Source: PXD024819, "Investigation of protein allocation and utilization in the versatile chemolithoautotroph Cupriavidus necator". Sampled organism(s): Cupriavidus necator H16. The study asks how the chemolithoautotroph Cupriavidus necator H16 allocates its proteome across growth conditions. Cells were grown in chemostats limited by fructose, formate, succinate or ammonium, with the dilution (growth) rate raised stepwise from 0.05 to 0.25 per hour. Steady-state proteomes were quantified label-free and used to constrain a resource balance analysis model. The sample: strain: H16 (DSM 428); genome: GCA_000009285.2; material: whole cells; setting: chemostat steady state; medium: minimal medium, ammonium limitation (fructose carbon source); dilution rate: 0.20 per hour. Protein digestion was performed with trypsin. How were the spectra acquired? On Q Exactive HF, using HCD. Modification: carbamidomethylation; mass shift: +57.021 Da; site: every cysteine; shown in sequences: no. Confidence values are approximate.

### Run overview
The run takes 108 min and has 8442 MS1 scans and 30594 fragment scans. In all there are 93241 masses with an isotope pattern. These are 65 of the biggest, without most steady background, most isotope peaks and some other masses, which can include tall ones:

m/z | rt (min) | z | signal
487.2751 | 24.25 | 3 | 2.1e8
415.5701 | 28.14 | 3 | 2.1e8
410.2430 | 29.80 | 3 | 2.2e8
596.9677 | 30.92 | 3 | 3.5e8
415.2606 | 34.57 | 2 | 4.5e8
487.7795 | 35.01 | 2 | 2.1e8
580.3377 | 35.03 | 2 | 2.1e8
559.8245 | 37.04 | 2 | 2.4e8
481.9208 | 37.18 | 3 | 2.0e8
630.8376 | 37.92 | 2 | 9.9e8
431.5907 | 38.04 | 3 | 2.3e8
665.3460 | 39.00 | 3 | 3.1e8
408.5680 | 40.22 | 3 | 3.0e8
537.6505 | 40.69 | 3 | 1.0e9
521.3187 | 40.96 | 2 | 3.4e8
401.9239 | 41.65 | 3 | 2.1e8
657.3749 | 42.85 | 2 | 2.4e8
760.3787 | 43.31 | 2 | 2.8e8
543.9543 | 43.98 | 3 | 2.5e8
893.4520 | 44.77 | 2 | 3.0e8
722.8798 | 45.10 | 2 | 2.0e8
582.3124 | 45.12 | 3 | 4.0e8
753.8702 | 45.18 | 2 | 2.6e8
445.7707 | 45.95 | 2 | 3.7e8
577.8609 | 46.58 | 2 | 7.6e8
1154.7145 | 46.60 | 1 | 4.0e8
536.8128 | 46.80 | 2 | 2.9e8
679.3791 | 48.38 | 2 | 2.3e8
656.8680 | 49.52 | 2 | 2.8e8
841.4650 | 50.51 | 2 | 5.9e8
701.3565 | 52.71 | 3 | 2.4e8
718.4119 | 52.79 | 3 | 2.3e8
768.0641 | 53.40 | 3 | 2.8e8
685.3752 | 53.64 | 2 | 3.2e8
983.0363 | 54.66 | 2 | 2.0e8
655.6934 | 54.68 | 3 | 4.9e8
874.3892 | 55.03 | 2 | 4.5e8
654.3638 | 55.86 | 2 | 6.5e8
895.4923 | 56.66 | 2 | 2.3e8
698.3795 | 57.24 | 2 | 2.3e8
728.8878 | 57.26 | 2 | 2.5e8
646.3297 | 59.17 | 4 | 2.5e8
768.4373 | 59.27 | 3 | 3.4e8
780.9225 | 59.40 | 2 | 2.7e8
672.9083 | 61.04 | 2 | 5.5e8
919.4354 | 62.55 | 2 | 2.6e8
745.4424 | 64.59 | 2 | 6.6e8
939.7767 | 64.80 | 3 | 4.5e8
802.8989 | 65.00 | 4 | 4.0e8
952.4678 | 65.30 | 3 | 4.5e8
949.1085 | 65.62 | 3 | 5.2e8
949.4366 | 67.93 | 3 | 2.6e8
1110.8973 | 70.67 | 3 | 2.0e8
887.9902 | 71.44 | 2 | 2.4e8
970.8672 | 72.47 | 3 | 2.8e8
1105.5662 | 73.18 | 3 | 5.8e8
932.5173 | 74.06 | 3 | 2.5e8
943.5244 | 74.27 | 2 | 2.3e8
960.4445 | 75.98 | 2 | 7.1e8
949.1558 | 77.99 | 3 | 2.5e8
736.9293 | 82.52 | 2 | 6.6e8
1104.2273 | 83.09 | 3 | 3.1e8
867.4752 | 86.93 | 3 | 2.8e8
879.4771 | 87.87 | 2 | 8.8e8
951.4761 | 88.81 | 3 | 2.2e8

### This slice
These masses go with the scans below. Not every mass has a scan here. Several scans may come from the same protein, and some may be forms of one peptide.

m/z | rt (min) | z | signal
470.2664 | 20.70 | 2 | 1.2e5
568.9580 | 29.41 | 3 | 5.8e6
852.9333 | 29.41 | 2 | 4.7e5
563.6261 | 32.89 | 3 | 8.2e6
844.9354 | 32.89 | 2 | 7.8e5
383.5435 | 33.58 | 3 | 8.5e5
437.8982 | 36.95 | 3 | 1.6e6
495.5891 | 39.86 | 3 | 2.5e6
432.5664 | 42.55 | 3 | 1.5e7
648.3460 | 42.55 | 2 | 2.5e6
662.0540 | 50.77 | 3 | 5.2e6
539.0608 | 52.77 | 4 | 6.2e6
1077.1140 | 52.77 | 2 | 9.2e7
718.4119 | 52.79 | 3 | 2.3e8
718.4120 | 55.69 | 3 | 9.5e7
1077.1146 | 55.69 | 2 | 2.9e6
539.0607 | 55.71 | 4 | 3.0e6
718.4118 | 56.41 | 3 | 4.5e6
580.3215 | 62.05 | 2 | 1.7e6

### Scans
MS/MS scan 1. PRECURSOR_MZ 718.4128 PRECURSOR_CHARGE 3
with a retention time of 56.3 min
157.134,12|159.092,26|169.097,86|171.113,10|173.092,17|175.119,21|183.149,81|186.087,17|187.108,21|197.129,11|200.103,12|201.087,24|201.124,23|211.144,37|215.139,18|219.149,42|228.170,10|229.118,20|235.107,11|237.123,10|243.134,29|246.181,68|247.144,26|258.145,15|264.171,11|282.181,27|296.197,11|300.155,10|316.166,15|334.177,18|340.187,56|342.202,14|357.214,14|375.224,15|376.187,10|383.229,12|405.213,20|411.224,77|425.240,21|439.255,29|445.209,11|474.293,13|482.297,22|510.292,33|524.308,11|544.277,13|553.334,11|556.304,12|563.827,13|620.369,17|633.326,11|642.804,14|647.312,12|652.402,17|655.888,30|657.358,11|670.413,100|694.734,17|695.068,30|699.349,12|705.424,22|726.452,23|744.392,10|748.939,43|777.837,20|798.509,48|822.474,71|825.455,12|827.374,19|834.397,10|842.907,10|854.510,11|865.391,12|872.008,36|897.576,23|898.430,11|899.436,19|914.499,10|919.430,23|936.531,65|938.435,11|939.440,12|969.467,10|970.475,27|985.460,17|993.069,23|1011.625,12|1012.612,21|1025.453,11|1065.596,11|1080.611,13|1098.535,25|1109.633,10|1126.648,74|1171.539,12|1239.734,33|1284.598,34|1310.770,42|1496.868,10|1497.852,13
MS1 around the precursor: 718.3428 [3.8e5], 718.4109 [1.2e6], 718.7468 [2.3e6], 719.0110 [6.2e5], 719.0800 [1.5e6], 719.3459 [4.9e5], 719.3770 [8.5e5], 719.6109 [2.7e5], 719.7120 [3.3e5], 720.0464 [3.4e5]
Best candidate: APIEVFSVAINN[Deamidated]VKPVVEVK, moderate, 65%; alternatively APIEVFSVAIN[Deamidated]NVKPVVEVK, very low, 35%
The site of the modification is ambiguous.
From: Small ribosomal subunit protein uS7 (rpsG, Q0K610)
What each peak is (best match):
y(6)+: 670.413
b(2)+: 169.097
internal-PI-CO: 183.149
b(4)+: 411.224
y(10)+: 1126.648
y(15)++: 822.474
y(2)+: 246.181
y(17)++: 936.531
internal-PIE: 340.187
y(7)+: 798.509
y(14)++: 748.939
internal-VF-CO: 219.149
y(12)+: 1310.770
internal-PI: 211.144
y(16)++: 872.008
y(11)+: 1239.734
b(5)+: 510.292
y(12)++: 655.888
y(19)+++ M+1: 695.068
internal-IE: 243.134
internal-PIEV: 439.255
b(3)+: 282.181
internal-VF: 247.144
internal-EV-CO: 201.124
y(18)++: 993.069
y(8)+: 897.576
y(13)++: 705.424
a(5)+: 482.297
internal-SV: 187.108
y(9)+: 1012.612
internal-PVVE: 425.240
internal-FSVA: 405.213
internal-EV: 229.118
internal-IE-CO: 215.139
internal-VFS: 334.177
y(11)++: 620.369
y(19)+++: 694.734
y(6)-H2O+: 652.402
internal-SVA: 258.145
y(3)+: 375.224
internal-VFS-H2O: 316.166
y(3)-H2O+: 357.214
internal-IEV: 342.202
y(10)++: 563.827
y(4)+: 474.293
b(8)-H2O+: 825.455
a(4)+: 383.229
internal-PV: 197.129
internal-FS: 235.107
b(6)+: 657.358
internal-PVV: 296.197
b(3)-H2O+: 264.171
internal-PVVEV: 524.308
b(7)+: 744.392
internal-EVF: 376.187
b(9)+: 914.499
y(14)+: 1496.868
y(2)-H2O+: 228.170
internal-VA: 171.113

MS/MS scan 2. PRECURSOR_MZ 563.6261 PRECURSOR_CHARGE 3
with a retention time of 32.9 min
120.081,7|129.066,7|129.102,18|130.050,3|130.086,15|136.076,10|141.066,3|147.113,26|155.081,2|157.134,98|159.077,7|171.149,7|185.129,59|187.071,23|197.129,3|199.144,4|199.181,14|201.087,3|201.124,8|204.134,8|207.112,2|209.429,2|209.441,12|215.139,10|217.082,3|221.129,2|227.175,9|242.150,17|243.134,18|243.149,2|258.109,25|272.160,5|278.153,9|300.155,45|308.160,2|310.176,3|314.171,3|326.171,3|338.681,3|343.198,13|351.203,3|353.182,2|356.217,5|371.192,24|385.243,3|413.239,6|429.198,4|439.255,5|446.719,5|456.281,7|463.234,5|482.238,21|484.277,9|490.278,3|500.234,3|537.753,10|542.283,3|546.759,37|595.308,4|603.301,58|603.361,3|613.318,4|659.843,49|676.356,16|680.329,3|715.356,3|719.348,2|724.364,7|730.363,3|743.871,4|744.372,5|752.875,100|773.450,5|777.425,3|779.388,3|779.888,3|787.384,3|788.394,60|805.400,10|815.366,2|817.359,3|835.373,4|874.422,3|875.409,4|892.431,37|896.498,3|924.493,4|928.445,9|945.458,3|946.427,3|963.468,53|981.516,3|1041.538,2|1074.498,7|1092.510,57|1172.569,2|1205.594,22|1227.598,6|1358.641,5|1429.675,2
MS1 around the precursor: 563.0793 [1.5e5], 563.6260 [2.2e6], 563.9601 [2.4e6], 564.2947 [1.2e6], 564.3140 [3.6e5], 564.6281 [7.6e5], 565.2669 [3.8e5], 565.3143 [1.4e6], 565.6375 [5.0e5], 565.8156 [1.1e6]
Best candidate: LAGELLEASEGRGGAMK, very high, 99%
From: Small ribosomal subunit protein uS7 (rpsG, Q0K610)
What each peak is:
y(15)++: 752.875
a(2)+: 157.134
y(16)++: 788.394
b(2)+: 185.129
y(12)++: 603.301
y(11)+: 1092.510
y(10)+: 963.468
y(13)++: 659.843
internal-GEL: 300.155
y(11)++: 546.759
y(9)+: 892.431
y(1)+: 147.113
internal-AGE: 258.109
b(4)+: 371.192
internal-GE: 187.071
y(12)+: 1205.594
y(10)++: 482.238
internal-EL: 243.134
y(1)-H2O+: 129.102
b(3)+: 242.150
y(7)+: 676.356
y(1)-NH3+: 130.086
internal-LL-CO: 199.181
a(4)+: 343.198
y(11)-H2O++: 537.753
internal-EL-CO: 215.139
y(8)+: 805.400
y(2)+: 278.153
internal-LL: 227.175
b(5)+: 484.277
internal-AG: 129.066
a(5)+: 456.281
y(14)++: 724.364
y(11)-H2O+: 1074.498
internal-AS: 159.077
internal-GELL: 413.239
y(15)-H2O++ M+1: 744.372
internal-ELL: 356.217
y(9)++: 446.719
y(5)+: 463.234
y(15)-H2O++: 743.871
y(9)-NH3+: 875.409
y(10)-H2O+: 945.458
y(14)-H2O++: 715.356
internal-AS-H2O: 141.066
y(16)-NH3++: 779.888
internal-LEA: 314.171
y(7)++: 338.681
internal-SE: 217.082
y(16)-H2O++: 779.388
y(9)-H2O+: 874.422
internal-EA: 201.087
y(8)-H2O+: 787.384
b(4)-H2O+: 353.182

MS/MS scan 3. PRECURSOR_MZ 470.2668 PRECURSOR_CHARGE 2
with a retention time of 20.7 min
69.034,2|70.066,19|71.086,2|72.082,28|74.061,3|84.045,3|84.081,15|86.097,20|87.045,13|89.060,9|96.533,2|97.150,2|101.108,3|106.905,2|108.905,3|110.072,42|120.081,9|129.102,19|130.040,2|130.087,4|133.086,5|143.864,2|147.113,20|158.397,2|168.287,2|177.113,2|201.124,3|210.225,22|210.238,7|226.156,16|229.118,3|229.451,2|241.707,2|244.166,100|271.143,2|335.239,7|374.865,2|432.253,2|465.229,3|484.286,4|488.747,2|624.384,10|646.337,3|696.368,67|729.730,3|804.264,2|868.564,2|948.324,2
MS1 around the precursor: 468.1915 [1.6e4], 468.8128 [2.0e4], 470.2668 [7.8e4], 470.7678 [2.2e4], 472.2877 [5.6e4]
Best candidate: RDVLPDPK, low, 40%
From: Small ribosomal subunit protein uS7 (rpsG, Q0K610), if the peptide is right
What each peak is:
y(2)+: 244.166
b(6)+: 696.368
immonium V: 72.082
immonium L/I: 86.097
y(1)+: 147.113
y(1)-H2O+: 129.102
immonium P: 70.066
y(2)-H2O+: 226.156
immonium K-NH3: 84.081
y(1)-NH3+: 130.087
b(4)+: 484.286
immonium K: 101.108

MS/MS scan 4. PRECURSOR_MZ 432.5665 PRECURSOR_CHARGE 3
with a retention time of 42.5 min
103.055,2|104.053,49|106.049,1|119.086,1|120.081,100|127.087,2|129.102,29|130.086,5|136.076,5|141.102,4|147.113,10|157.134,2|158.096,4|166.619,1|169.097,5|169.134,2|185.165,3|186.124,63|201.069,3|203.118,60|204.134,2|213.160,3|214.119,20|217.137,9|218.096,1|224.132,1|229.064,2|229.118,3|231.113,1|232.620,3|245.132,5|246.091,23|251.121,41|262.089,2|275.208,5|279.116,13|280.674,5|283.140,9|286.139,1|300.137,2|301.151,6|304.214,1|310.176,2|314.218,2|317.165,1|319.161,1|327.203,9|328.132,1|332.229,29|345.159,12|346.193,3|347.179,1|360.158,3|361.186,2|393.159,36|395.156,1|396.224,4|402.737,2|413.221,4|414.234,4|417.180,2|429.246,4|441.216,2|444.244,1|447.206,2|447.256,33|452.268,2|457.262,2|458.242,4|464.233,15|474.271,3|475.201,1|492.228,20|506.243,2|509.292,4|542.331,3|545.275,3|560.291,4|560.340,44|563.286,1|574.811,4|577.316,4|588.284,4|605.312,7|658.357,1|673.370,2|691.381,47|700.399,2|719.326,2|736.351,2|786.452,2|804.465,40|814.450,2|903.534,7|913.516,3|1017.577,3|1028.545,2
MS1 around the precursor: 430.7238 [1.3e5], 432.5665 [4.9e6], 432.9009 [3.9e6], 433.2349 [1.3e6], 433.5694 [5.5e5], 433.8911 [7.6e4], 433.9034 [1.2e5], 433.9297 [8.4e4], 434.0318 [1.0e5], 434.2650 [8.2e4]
Best candidate: FMNVLMLDGKK, very high, 99%
From: Small ribosomal subunit protein uS7 (rpsG, Q0K610)
What each peak is:
immonium F: 120.081
internal-GK: 186.124
immonium M: 104.053
y(6)+: 691.381
y(5)+: 560.340
a(2)+: 251.121
y(7)+: 804.465
b(3)+: 393.159
y(4)+: 447.256
y(1)-H2O+: 129.102
y(3)+: 332.229
internal-MN: 246.091
b(4)+: 492.228
internal-NV: 214.119
a(4)+: 464.233
b(2)+: 279.116
internal-MNV: 345.159
y(1)+: 147.113
internal-LM-CO: 217.137
internal-NVL: 327.203
b(5)+: 605.312
y(8)+: 903.534
internal-DGK: 301.151
y(1)-NH3+: 130.086
internal-LM: 245.132
y(5)++: 280.674
y(2)+: 275.208
y(9)++: 509.292
b(5)-NH3+: 588.284
y(4)-H2O+: 429.246
a(5)+: 577.316
internal-MNVL: 458.242
internal-LDGK: 414.234
y(10)++: 574.811
y(5)-H2O+: 542.331
y(9)+: 1017.577
internal-MLD: 360.158
internal-VL-CO: 185.165
internal-VL: 213.160
internal-LD: 229.118
y(6)++: 346.193
y(3)-H2O+: 314.218
y(8)++: 452.268
y(7)++: 402.737
internal-MLDG: 417.180
y(6)-H2O+: 673.370
b(6)+: 736.351
b(6)-NH3+: 719.326
y(7)-H2O+: 786.452
y(3)++: 166.619
internal-MN-CO: 218.096
y(4)++: 224.132
internal-LDG: 286.139
b(4)-NH3+: 475.201

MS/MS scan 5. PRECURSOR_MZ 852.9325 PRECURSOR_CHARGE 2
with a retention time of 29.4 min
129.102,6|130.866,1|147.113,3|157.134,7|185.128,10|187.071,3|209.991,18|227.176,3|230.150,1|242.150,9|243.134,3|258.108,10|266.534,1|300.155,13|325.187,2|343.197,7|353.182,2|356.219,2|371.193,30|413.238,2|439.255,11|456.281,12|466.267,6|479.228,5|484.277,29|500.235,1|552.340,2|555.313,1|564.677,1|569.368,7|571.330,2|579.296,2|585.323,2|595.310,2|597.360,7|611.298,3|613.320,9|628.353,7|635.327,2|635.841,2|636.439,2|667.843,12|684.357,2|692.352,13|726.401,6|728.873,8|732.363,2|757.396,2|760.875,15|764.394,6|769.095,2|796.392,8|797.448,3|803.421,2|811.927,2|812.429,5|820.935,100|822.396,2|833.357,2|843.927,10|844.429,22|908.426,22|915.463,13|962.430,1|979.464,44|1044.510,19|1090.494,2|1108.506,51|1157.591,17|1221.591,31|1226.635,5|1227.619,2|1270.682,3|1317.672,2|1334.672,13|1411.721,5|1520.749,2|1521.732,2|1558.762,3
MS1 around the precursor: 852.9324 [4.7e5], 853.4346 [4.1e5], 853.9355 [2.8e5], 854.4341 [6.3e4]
Compared with scan 2, this peptide measures about 15.99 Da heavier. The peaks in common include scan 2's b(2)+, b(3)+, b(4)+, b(5)+ and y(1)+. Shifted by that mass: that scan's y(5)+ to 479.228, y(7)+ to 692.352, y(9)+ to 908.426, y(10)+ to 979.464, y(11)+ to 1108.506.
Best candidate: LAGELLEASEGRGGAM[Oxidation]K, very high, 99%
From: Small ribosomal subunit protein uS7 (rpsG, Q0K610)
What each peak is:
precursor-CH4SO++: 820.935
y(11)+: 1108.506
y(10)+: 979.464
y(12)+: 1221.591
b(4)+: 371.193
b(5)+: 484.277
y(9)-CH4SO+: 844.429
y(9)+: 908.426
y(11)-CH4SO+: 1044.510
y(12)-CH4SO+: 1157.591
y(15)++: 760.875
y(10)-CH4SO+: 915.463
y(13)+: 1334.672
internal-GEL: 300.155
y(7)+: 692.352
y(13)++: 667.843
a(5)+: 456.281
b(2)+: 185.128
internal-AGE: 258.108
precursor-H2O++: 843.927
b(3)+: 242.150
y(16)++: 796.392
y(15)-CH4SO++: 728.873
a(4)+: 343.197
b(6)+: 597.360
y(7)-CH4SO+: 628.353
a(6)+: 569.368
a(2)+: 157.134
b(5)-H2O+: 466.267
y(16)-CH4SO++: 764.394
y(1)-H2O+: 129.102
b(7)+: 726.401
b(15)+: 1411.721
b(12)+: 1226.635
y(5)+: 479.228
y(1)+: 147.113
internal-EL: 243.134
y(13)-CH4SO+: 1270.682
y(12)++: 611.298
internal-LL: 227.176
b(8)+: 797.448
internal-GE: 187.071
b(16)+: 1558.762
y(13)-CH4SO++: 635.841
y(8)-CH4SO+: 757.396
internal-GELL: 413.238
y(11)-H2O+: 1090.494
b(4)-H2O+: 353.182
y(15)+: 1520.749
y(14)++: 732.363
y(6)+: 635.327
internal-ELL: 356.219
y(6)-CH4SO+: 571.330
y(12)-CH4SO++: 579.296
y(10)-NH3+: 962.430
y(2)-CH4SO+: 230.150

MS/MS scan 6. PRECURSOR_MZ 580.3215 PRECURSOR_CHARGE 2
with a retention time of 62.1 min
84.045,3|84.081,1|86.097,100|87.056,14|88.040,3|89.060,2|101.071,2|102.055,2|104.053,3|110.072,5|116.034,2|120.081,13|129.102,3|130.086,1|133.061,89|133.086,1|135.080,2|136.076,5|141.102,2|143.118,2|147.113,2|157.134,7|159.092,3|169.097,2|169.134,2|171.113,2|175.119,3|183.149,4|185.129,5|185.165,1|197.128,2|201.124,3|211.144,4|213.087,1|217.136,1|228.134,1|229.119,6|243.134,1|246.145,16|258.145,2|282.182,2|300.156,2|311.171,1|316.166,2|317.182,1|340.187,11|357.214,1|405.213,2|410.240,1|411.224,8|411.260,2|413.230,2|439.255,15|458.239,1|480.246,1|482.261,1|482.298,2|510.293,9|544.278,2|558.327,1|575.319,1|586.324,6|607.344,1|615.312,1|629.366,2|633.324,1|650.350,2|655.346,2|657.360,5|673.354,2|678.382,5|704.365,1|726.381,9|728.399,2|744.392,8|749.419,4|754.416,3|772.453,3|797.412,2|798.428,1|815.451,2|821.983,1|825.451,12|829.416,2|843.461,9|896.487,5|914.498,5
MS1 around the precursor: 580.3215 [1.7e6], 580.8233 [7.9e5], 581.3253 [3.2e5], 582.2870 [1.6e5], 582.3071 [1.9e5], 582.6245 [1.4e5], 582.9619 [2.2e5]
Best candidate: APIEVFSVAIN, very high, 99%
From: Small ribosomal subunit protein uS7 (rpsG, Q0K610)
What each peak is:
immonium L/I: 86.097
y(1)+: 133.061
y(2)+: 246.145
internal-PIEV: 439.255
immonium N: 87.056
immonium F: 120.081
b(8)-H2O+: 825.451
internal-PIE: 340.187
b(5)+: 510.293
b(7)-H2O+: 726.381
b(8)+: 843.461
b(7)+: 744.392
b(4)+: 411.224
internal-AI-CO: 157.134
y(2)-NH3+: 229.119
internal-PIEVF: 586.324
internal-AI: 185.129
b(6)+: 657.360
b(9)+: 914.498
b(9)-H2O+: 896.487
internal-PI-CO: 183.149
internal-PI: 211.144
y(7)+: 749.419
immonium E-H2O: 84.045
internal-SVA: 258.145
a(5)+: 482.298
immonium E: 102.055
internal-PIEVFS: 673.354
y(6)+: 650.350
b(3)+: 282.182
a(2)+: 141.102
internal-VA: 171.113
y(1)-NH3+: 116.034
y(3)-NH3+: 300.156
b(2)+: 169.097
internal-FSVA: 405.213
a(6)+: 629.366
internal-VA-CO: 143.118
y(6)-NH3+: 633.324
internal-IE: 243.134
y(2)-H2O+: 228.134
y(3)+: 317.182

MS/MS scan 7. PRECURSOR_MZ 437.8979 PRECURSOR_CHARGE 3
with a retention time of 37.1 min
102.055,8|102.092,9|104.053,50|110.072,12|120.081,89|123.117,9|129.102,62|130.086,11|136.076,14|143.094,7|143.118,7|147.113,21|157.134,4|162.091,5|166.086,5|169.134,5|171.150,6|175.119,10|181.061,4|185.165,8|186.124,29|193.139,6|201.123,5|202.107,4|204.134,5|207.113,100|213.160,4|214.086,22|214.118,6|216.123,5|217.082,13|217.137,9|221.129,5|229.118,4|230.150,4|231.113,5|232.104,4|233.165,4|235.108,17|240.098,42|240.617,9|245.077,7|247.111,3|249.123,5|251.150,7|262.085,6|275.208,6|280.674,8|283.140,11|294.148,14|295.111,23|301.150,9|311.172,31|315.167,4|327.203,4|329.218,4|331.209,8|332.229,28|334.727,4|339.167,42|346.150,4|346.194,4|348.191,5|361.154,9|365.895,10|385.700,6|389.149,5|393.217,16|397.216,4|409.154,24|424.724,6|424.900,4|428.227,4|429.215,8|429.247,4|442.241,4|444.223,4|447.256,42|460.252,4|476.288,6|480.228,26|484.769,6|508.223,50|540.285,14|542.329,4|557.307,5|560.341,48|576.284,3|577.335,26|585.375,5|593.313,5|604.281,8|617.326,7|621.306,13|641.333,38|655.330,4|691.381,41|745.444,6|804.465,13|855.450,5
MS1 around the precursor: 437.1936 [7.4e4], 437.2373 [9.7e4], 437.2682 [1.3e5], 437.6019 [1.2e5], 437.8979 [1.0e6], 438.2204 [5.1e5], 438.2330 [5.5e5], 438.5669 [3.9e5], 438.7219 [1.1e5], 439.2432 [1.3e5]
Against scan 4, the neutral mass is about 15.99 Da heavier. Shared peaks include scan 4's y(2)+, y(3)+, y(4)+, y(5)+, y(5)++, y(6)+, y(6)++ and y(7)+. Shifted by that mass: that scan's b(2)+ to 295.111, b(3)+ to 409.154, b(4)+ to 508.223, b(5)+ to 621.306.
Best candidate: FM[Oxidation]NVLMLDGKK, very high, 99%
From: Small ribosomal subunit protein uS7 (rpsG, Q0K610)
What each peak is:
immonium F: 120.081
y(1)-H2O+: 129.102
immonium M: 104.053
b(4)+: 508.223
y(5)+: 560.341
y(4)+: 447.256
y(6)+: 691.381
y(3)+: 332.229
a(4)+: 480.228
b(3)+: 409.154
b(2)+: 295.111
y(1)+: 147.113
y(7)+: 804.465
b(5)+: 621.306
y(1)-NH3+: 130.086
internal-DGK: 301.150
internal-M[Oxidation]NV: 361.154
y(5)++: 280.674
b(5)-NH3+: 604.281
y(2)+: 275.208
b(2)-CH4SO+: 231.113
a(5)+: 593.313
b(5)-CH4SO+: 557.307
y(4)-H2O+: 429.247
y(5)-H2O+: 542.329
internal-NVL: 327.203
b(4)-CH4SO+: 444.223
y(6)++: 346.194

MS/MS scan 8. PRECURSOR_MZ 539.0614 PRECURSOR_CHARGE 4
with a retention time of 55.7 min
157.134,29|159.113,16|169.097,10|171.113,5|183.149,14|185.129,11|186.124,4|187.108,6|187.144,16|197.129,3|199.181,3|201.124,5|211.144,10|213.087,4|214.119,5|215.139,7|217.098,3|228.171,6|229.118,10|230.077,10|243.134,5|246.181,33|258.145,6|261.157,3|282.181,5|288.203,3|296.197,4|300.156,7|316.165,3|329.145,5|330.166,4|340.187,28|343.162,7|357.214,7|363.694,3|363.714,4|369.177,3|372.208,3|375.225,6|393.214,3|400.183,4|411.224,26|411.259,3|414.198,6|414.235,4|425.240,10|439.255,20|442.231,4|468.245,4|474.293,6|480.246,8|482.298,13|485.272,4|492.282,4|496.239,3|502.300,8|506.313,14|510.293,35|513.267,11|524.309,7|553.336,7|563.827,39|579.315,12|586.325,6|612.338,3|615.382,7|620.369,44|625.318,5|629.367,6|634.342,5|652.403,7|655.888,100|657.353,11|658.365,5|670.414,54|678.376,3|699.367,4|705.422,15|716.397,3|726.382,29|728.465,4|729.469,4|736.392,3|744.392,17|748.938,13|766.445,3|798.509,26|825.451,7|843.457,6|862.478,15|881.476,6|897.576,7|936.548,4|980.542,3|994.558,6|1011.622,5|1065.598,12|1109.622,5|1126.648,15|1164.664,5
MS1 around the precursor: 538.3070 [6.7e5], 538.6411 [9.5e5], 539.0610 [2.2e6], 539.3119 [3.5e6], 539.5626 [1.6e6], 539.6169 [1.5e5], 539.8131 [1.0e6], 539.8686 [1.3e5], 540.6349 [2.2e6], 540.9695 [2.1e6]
Relative to scan 6, the neutral mass is about 993.59 Da heavier. Shared peaks include scan 6's b(2)+, b(3)+, b(4)+, b(5)+, b(7)+ and b(8)+. Moved by the same mass: scan 6's y(1)+ to 1126.648 (y(10)+ here).
Best candidate: APIEVFSVAIN[Deamidated]NVKPVVEVK, very high, 98%
From: Small ribosomal subunit protein uS7 (rpsG, Q0K610)
What each peak is:
y(12)++: 655.888
y(6)+: 670.414
y(11)++: 620.369
y(10)++: 563.827
b(5)+: 510.293
y(2)+: 246.181
internal-AI-CO: 157.134
b(7)-H2O+: 726.382
internal-PIE: 340.187
y(7)+: 798.509
b(4)+: 411.224
internal-PIEV: 439.255
b(7)+: 744.392
internal-SV-CO: 159.113
y(10)+: 1126.648
y(13)++: 705.422
internal-PI-CO: 183.149
y(9)++: 506.313
a(5)+: 482.298
y(14)++: 748.938
internal-AI: 185.129
internal-N[Deamidated]N: 230.077
internal-PVVE: 425.240
b(2)+: 169.097
internal-PI: 211.144
internal-EV: 229.118
internal-PVVEV: 524.309
b(8)-H2O+: 825.451
y(6)-H2O+: 652.403
internal-IN[Deamidated]N: 343.162
y(3)-H2O+: 357.214
internal-IE-CO: 215.139
y(8)+: 897.576
internal-AIN[Deamidated]: 300.156
b(8)+: 843.457
y(4)+: 474.293
internal-SVA: 258.145
y(2)-H2O+: 228.171
internal-PIEVF: 586.325
y(3)+: 375.225
internal-SV: 187.108
internal-AIN[Deamidated]N: 414.198
y(9)+: 1011.622
internal-EV-CO: 201.124
internal-NV: 214.119
y(10)-NH3+: 1109.622
b(3)+: 282.181
internal-VA: 171.113
internal-IE: 243.134
internal-N[Deamidated]NV: 329.145
internal-IN[Deamidated]NV: 442.231
internal-PVV: 296.197
internal-NV-CO: 186.124
b(5)-H2O+: 492.282
b(4)-H2O+: 393.214
internal-PV: 197.129
a(7)+: 716.397

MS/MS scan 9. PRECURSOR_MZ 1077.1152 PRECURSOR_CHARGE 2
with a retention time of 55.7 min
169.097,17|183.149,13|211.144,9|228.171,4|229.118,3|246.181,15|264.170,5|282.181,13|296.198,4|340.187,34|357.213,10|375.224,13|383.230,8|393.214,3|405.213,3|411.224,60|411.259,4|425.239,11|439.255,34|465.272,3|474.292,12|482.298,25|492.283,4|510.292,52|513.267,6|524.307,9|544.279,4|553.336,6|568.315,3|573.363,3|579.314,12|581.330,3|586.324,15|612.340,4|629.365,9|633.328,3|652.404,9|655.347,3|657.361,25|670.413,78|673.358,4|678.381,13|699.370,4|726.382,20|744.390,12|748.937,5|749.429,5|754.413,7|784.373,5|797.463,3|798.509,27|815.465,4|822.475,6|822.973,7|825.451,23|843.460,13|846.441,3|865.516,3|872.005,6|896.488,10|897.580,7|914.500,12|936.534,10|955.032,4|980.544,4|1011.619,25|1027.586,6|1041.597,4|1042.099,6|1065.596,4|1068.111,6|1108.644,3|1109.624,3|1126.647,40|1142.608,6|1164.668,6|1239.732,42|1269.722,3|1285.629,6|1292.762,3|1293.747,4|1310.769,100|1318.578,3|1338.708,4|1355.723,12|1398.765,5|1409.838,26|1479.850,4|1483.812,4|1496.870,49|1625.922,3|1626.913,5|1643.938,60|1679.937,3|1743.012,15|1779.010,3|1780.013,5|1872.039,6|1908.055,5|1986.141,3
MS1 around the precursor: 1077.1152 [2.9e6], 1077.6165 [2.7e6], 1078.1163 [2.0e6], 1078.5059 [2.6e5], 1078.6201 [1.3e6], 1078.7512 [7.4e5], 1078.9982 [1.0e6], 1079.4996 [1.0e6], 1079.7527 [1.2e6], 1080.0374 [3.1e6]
Same neutral mass as scan 8, at another charge and at about the same time. The peaks in common include scan 8's y(3)+, y(4)+, y(6)+, y(7)+, y(8)+, y(9)+, y(10)+ and y(14)++.
Best candidate: APIEVFSVAIN[Deamidated]NVKPVVEVK, very high, 99%
From: Small ribosomal subunit protein uS7 (rpsG, Q0K610)
What each peak is:
y(12)+: 1310.769
y(6)+: 670.413
b(4)+: 411.224
y(15)+: 1643.938
b(5)+: 510.292
y(14)+: 1496.870
y(11)+: 1239.732
y(10)+: 1126.647
internal-PIE: 340.187
internal-PIEV: 439.255
y(7)+: 798.509
y(13)+: 1409.838
a(5)+: 482.298
b(6)+: 657.361
y(9)+: 1011.619
b(8)-H2O+: 825.451
b(7)-H2O+: 726.382
b(2)+: 169.097
y(2)+: 246.181
y(16)+: 1743.012
internal-PIEVF: 586.324
internal-PI-CO: 183.149
y(3)+: 375.224
b(8)+: 843.460
b(3)+: 282.181
b(13)+: 1355.723
y(4)+: 474.292
b(7)+: 744.390
b(9)+: 914.500
internal-PVVE: 425.239
y(3)-H2O+: 357.213
y(17)++: 936.534
b(9)-H2O+: 896.488
internal-PVVEV: 524.307
a(6)+: 629.365
y(6)-H2O+: 652.404
internal-PI: 211.144
a(4)+: 383.230
y(15)++ M+1: 822.973
y(8)+: 897.580
y(17)+: 1872.039
precursor-H2O++: 1068.111
b(11)+: 1142.608
y(19)++ M+1: 1042.099
y(16)++: 872.005
b(10)+: 1027.586
y(15)++: 822.475
b(3)-H2O+: 264.170
b(18)+: 1908.055
b(17)+ M+1: 1780.013
y(14)++: 748.937
y(15)-NH3+: 1626.913
a(8)+: 815.465
y(19)++: 1041.597
y(2)-H2O+: 228.171
b(5)-H2O+: 492.283
internal-PIEVFS: 673.358
b(14)+: 1483.812
y(12)-NH3+: 1293.747
internal-PVV: 296.198
y(14)-NH3+: 1479.850
y(15)-H2O+: 1625.922
y(5)+: 573.363
b(17)+: 1779.010
internal-EV: 229.118
y(12)-H2O+: 1292.762
y(10)-H2O+: 1108.644
b(16)+: 1679.937
internal-FSVA: 405.213
y(10)-NH3+: 1109.624
b(4)-H2O+: 393.214

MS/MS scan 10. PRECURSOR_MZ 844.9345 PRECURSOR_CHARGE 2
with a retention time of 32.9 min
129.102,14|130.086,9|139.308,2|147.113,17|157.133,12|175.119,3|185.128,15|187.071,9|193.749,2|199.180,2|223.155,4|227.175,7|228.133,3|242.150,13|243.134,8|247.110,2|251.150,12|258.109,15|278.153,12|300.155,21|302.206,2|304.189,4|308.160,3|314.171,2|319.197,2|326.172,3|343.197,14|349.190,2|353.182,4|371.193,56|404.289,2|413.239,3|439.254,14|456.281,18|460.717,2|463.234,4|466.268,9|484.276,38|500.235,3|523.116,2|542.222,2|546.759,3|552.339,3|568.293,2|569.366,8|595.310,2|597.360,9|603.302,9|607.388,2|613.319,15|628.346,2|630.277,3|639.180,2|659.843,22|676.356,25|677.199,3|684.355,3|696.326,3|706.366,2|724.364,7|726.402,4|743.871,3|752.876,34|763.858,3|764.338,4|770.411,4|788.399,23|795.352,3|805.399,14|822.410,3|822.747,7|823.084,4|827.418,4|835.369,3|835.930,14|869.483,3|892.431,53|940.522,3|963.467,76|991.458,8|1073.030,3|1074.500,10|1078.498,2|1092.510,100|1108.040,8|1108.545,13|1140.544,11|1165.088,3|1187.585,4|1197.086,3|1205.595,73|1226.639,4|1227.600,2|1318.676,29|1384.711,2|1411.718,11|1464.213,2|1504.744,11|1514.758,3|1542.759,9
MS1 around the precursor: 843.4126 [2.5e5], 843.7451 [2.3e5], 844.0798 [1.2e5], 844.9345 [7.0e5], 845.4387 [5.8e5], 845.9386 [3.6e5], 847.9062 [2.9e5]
The same neutral mass as scan 2, in a different charge state and at about the same time. The peaks in common include scan 2's y(11)+, y(11)++, y(12)+, y(12)++, y(13)++, y(14)++, y(15)++ and y(16)++.
Best candidate: LAGELLEASEGRGGAMK, very high, 99%
From: Small ribosomal subunit protein uS7 (rpsG, Q0K610)
What each peak is:
y(11)+: 1092.510
y(10)+: 963.467
y(12)+: 1205.595
b(4)+: 371.193
y(9)+: 892.431
b(5)+: 484.276
y(15)++: 752.876
y(13)+: 1318.676
y(7)+: 676.356
y(16)++: 788.399
y(13)++: 659.843
internal-GEL: 300.155
a(5)+: 456.281
y(1)+: 147.113
internal-AGE: 258.109
b(2)+: 185.128
y(8)+: 805.399
precursor-H2O++: 835.930
a(4)+: 343.197
y(1)-H2O+: 129.102
b(3)+: 242.150
a(2)+: 157.133
y(2)+: 278.153
y(15)+: 1504.744
b(15)+: 1411.718
y(11)-H2O+: 1074.500
b(6)+: 597.360
b(16)+: 1542.759
y(1)-NH3+: 130.086
y(12)++: 603.302
internal-GE: 187.071
b(5)-H2O+: 466.268
a(6)+: 569.366
internal-EL: 243.134
internal-LL: 227.175
y(14)++: 724.364
b(4)-H2O+: 353.182
b(7)+: 726.402
y(5)+: 463.234
b(12)+: 1226.639
y(12)-H2O+: 1187.585
internal-GELL: 413.239
y(11)++: 546.759
a(16)+: 1514.758
y(15)-H2O++: 743.871
y(3)+: 349.190
b(15)++: 706.366
internal-LEA: 314.171
internal-LL-CO: 199.180

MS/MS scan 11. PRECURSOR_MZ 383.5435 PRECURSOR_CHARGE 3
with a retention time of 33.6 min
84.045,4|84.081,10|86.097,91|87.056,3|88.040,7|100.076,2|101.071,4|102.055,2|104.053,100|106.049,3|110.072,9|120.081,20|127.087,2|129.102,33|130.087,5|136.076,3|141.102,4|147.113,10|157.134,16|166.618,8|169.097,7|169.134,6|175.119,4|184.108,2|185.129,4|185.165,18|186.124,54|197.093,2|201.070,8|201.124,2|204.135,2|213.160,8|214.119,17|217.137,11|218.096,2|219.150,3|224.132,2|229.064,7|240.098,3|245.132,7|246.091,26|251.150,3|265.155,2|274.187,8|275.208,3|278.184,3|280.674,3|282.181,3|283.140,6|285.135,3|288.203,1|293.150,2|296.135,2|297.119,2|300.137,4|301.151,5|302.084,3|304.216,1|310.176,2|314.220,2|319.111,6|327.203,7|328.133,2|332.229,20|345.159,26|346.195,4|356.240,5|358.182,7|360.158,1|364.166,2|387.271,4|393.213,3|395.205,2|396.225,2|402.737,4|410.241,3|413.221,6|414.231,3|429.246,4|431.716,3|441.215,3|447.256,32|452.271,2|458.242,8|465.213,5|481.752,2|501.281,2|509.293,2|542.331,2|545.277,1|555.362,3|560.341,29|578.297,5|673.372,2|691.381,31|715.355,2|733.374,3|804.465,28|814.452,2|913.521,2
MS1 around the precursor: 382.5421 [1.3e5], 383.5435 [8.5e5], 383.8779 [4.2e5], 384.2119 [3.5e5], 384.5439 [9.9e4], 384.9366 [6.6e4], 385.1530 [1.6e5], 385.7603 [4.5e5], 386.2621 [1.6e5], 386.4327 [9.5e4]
Compared with scan 4, the neutral mass is about 147.07 Da lighter. Recurring here: scan 4's y(5)+, y(5)++, y(6)+, y(6)++, y(7)+, y(7)++, y(8)++ and y(9)++. Moved by the same mass: scan 4's b(3)+ to 246.091 (b(2)+ here), b(4)+ to 345.159 (b(3)+ here), b(5)+ to 458.242 (b(4)+ here).
Best candidate: MNVLMLDGKK, very high, 99%
From: Small ribosomal subunit protein uS7 (rpsG, Q0K610)
What each peak is:
immonium M: 104.053
immonium L/I: 86.097
internal-GK: 186.124
y(1)-H2O+: 129.102
y(4)+: 447.256
y(6)+: 691.381
y(5)+: 560.341
y(7)+: 804.465
b(3)+: 345.159
b(2)+: 246.091
y(3)+: 332.229
internal-VL-CO: 185.165
internal-NV: 214.119
internal-LM-CO: 217.137
y(1)+: 147.113
immonium K-NH3: 84.081
internal-VL: 213.160
b(4)+: 458.242
y(3)++: 166.618
internal-NVL: 327.203
immonium D: 88.040
internal-LM: 245.132
b(2)-NH3+: 229.064
y(1)-NH3+: 130.087
internal-DGK: 301.151
y(7)++: 402.737
y(4)-H2O+: 429.246
y(6)++: 346.195
y(2)+: 275.208
b(4)-NH3+: 441.215
immonium N: 87.056
y(5)++: 280.674
a(2)+: 218.096
y(4)++: 224.132
y(5)-H2O+: 542.331
y(8)++: 452.271
y(6)-H2O+: 673.372
b(3)-NH3+: 328.133
y(3)-H2O+: 314.220
y(9)++: 509.293
internal-MLD: 360.158

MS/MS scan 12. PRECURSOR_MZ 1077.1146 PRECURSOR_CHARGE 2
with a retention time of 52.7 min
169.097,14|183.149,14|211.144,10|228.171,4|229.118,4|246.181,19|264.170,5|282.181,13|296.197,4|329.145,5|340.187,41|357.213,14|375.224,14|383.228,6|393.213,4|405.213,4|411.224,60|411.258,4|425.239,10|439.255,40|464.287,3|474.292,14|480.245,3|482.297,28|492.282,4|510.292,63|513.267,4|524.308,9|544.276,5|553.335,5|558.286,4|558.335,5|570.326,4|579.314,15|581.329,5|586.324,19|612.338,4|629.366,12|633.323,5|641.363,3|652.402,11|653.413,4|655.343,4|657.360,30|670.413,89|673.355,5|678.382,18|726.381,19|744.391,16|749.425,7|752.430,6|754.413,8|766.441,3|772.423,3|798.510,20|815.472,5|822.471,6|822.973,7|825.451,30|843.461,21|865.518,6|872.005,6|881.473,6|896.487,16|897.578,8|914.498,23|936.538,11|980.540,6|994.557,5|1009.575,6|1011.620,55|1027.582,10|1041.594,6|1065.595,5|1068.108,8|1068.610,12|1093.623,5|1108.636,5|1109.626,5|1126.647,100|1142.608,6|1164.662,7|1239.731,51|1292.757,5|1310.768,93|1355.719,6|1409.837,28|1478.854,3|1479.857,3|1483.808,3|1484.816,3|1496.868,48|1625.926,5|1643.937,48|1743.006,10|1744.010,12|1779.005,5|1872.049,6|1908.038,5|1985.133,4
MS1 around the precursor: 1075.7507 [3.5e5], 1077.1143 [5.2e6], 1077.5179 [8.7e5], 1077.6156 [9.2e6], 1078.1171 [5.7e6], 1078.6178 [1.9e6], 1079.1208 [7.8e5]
Same precursor as scan 9, but 3 min earlier. Shared peaks include scan 9's y(13)+, y(14)+, y(15)+, y(15)++, y(16)+, y(16)++, y(17)+ and y(19)++.
Best candidate: APIEVFSVAIN[Deamidated]NVKPVVEVK, very high, 99%
From: Small ribosomal subunit protein uS7 (rpsG, Q0K610)
What each peak is:
y(10)+: 1126.647
y(12)+: 1310.768
y(6)+: 670.413
b(5)+: 510.292
b(4)+: 411.224
y(9)+: 1011.620
y(11)+: 1239.731
y(14)+: 1496.868
y(15)+: 1643.937
internal-PIE: 340.187
internal-PIEV: 439.255
b(8)-H2O+: 825.451
b(6)+: 657.360
y(13)+: 1409.837
a(5)+: 482.297
b(9)+: 914.498
b(8)+: 843.461
y(7)+: 798.510
b(7)-H2O+: 726.381
y(2)+: 246.181
internal-PIEVF: 586.324
b(9)-H2O+: 896.487
b(7)+: 744.391
b(2)+: 169.097
y(3)-H2O+: 357.213
internal-PI-CO: 183.149
y(3)+: 375.224
y(4)+: 474.292
b(3)+: 282.181
y(16)+ M+1: 1744.010
a(6)+: 629.366
precursor-NH3++: 1068.610
y(6)-H2O+: 652.402
internal-PVVE: 425.239
internal-PI: 211.144
b(10)+: 1027.582
y(16)+: 1743.006
internal-PVVEV: 524.308
y(8)+: 897.578
precursor-H2O++: 1068.108
y(15)++ M+1: 822.973
y(16)++: 872.005
a(4)+: 383.228
b(11)+: 1142.608
b(13)+: 1355.719
y(15)++: 822.471
y(17)+: 1872.049
b(10)-H2O+: 1009.575
y(19)++: 1041.594
y(10)-NH3+: 1109.626
y(15)-H2O+: 1625.926
b(3)-H2O+: 264.170
y(12)-H2O+: 1292.757
internal-PIEVFS: 673.355
b(18)+: 1908.038
b(17)+: 1779.005
y(10)-H2O+: 1108.636
internal-N[Deamidated]NV: 329.145
internal-PVV: 296.197
internal-FSVA: 405.213
internal-EV: 229.118
y(2)-H2O+: 228.171
y(18)+: 1985.133
b(5)-H2O+: 492.282
b(4)-H2O+: 393.213
y(14)-H2O+ M+1: 1479.857
b(14)+ M+1: 1484.816
y(14)-H2O+: 1478.854
b(14)+: 1483.808

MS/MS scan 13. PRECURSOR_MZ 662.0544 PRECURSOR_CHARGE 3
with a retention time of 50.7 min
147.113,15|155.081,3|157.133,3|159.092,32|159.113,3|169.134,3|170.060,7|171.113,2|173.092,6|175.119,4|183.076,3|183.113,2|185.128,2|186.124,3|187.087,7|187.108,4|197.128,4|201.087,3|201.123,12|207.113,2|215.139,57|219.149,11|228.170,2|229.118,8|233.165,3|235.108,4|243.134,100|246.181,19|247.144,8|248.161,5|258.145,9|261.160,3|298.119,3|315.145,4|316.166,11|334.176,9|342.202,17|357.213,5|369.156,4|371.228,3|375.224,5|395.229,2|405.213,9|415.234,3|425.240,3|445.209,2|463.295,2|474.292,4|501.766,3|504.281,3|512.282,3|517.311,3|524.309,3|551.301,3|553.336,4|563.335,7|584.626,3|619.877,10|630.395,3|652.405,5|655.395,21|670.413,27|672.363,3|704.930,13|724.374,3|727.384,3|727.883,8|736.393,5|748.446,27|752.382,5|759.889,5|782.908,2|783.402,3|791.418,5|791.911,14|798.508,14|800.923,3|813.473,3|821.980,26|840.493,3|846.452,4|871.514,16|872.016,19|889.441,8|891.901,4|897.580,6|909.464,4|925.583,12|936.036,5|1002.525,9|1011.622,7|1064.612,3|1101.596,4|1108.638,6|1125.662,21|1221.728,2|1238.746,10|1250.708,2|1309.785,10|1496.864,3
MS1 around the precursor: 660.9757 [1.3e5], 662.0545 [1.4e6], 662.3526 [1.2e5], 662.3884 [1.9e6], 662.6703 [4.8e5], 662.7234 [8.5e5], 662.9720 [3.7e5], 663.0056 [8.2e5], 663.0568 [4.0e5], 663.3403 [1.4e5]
Relative to scan 12, the neutral mass is about 169.07 Da lighter. Recurring here: that scan's y(2)+, y(3)+, y(4)+, y(6)+, y(7)+, y(8)+ and y(9)+.
Best candidate: IEVFSVAINNVKPVVEVK, very high, 99%
From: Small ribosomal subunit protein uS7 (rpsG, Q0K610)
What each peak is:
b(2)+: 243.134
a(2)+: 215.139
y(14)++: 748.446
y(6)+: 670.413
y(15)++: 821.980
y(10)+: 1125.662
y(12)++: 655.395
y(16)++ M+1: 872.016
y(2)+: 246.181
b(3)+: 342.202
y(16)++: 871.514
y(1)+: 147.113
y(7)+: 798.508
y(13)++: 704.930
internal-EV-CO: 201.123
internal-VF-CO: 219.149
internal-VFS-H2O: 316.166
y(12)+: 1309.785
y(11)+: 1238.746
y(11)++: 619.877
internal-FSVA: 405.213
internal-VFS: 334.176
internal-SVA: 258.145
internal-EV: 229.118
internal-VF: 247.144
y(9)+: 1011.622
y(10)++: 563.335
y(8)+: 897.580
y(10)-NH3+: 1108.638
y(3)+: 375.224
y(6)-H2O+: 652.405
y(17)++: 936.036
y(3)-H2O+: 357.213
internal-FS: 235.108
internal-PV: 197.128
internal-SV: 187.108
y(4)+: 474.292
internal-AI-CO: 157.133
internal-PVVE: 425.240
internal-SV-CO: 159.113
internal-PVVEV: 524.309
y(15)-NH3++: 813.473
internal-SVAI: 371.228
internal-PV-CO: 169.134
internal-VA: 171.113
y(2)-H2O+: 228.170
internal-AI: 185.128
y(11)-NH3+: 1221.728
internal-FS-CO: 207.113

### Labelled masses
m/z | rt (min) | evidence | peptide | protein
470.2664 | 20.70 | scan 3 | RDVLPDPK (only a guess) | rpsG, if the peptide is right
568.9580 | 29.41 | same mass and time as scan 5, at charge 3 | LAGELLEASEGRGGAM[Oxidation]K | rpsG
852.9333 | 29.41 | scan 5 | LAGELLEASEGRGGAM[Oxidation]K | rpsG
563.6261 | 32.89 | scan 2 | LAGELLEASEGRGGAMK | rpsG
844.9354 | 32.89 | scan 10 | LAGELLEASEGRGGAMK | rpsG
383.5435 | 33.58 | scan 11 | MNVLMLDGKK | rpsG
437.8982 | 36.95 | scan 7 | FM[Oxidation]NVLMLDGKK | rpsG
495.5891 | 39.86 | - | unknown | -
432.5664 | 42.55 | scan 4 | FMNVLMLDGKK | rpsG
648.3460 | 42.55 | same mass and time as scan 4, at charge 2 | FMNVLMLDGKK | rpsG
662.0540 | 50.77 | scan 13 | IEVFSVAINNVKPVVEVK | rpsG
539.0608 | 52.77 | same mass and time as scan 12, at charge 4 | APIEVFSVAIN[Deamidated]NVKPVVEVK | rpsG
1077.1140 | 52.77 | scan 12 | APIEVFSVAIN[Deamidated]NVKPVVEVK | rpsG
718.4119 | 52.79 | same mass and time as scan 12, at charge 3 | APIEVFSVAIN[Deamidated]NVKPVVEVK | rpsG
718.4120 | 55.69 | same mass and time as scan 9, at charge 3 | APIEVFSVAIN[Deamidated]NVKPVVEVK | rpsG
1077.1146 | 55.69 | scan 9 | APIEVFSVAIN[Deamidated]NVKPVVEVK | rpsG
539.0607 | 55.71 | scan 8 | APIEVFSVAIN[Deamidated]NVKPVVEVK | rpsG
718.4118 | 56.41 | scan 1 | APIEVFSVAINN[Deamidated]VKPVVEVK (site uncertain) | rpsG
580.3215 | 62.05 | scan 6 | APIEVFSVAIN | rpsG

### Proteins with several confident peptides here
- Scans 1, 2, 4, 5, 6, 7, 8, 9, 10, 11, 12 and 13: 6 peptides of Small ribosomal subunit protein uS7 (rpsG, Q0K610). These scans cover residues 26-36, 57-76 and 120-136 of its 156 residues. Scan 3 may belong here too.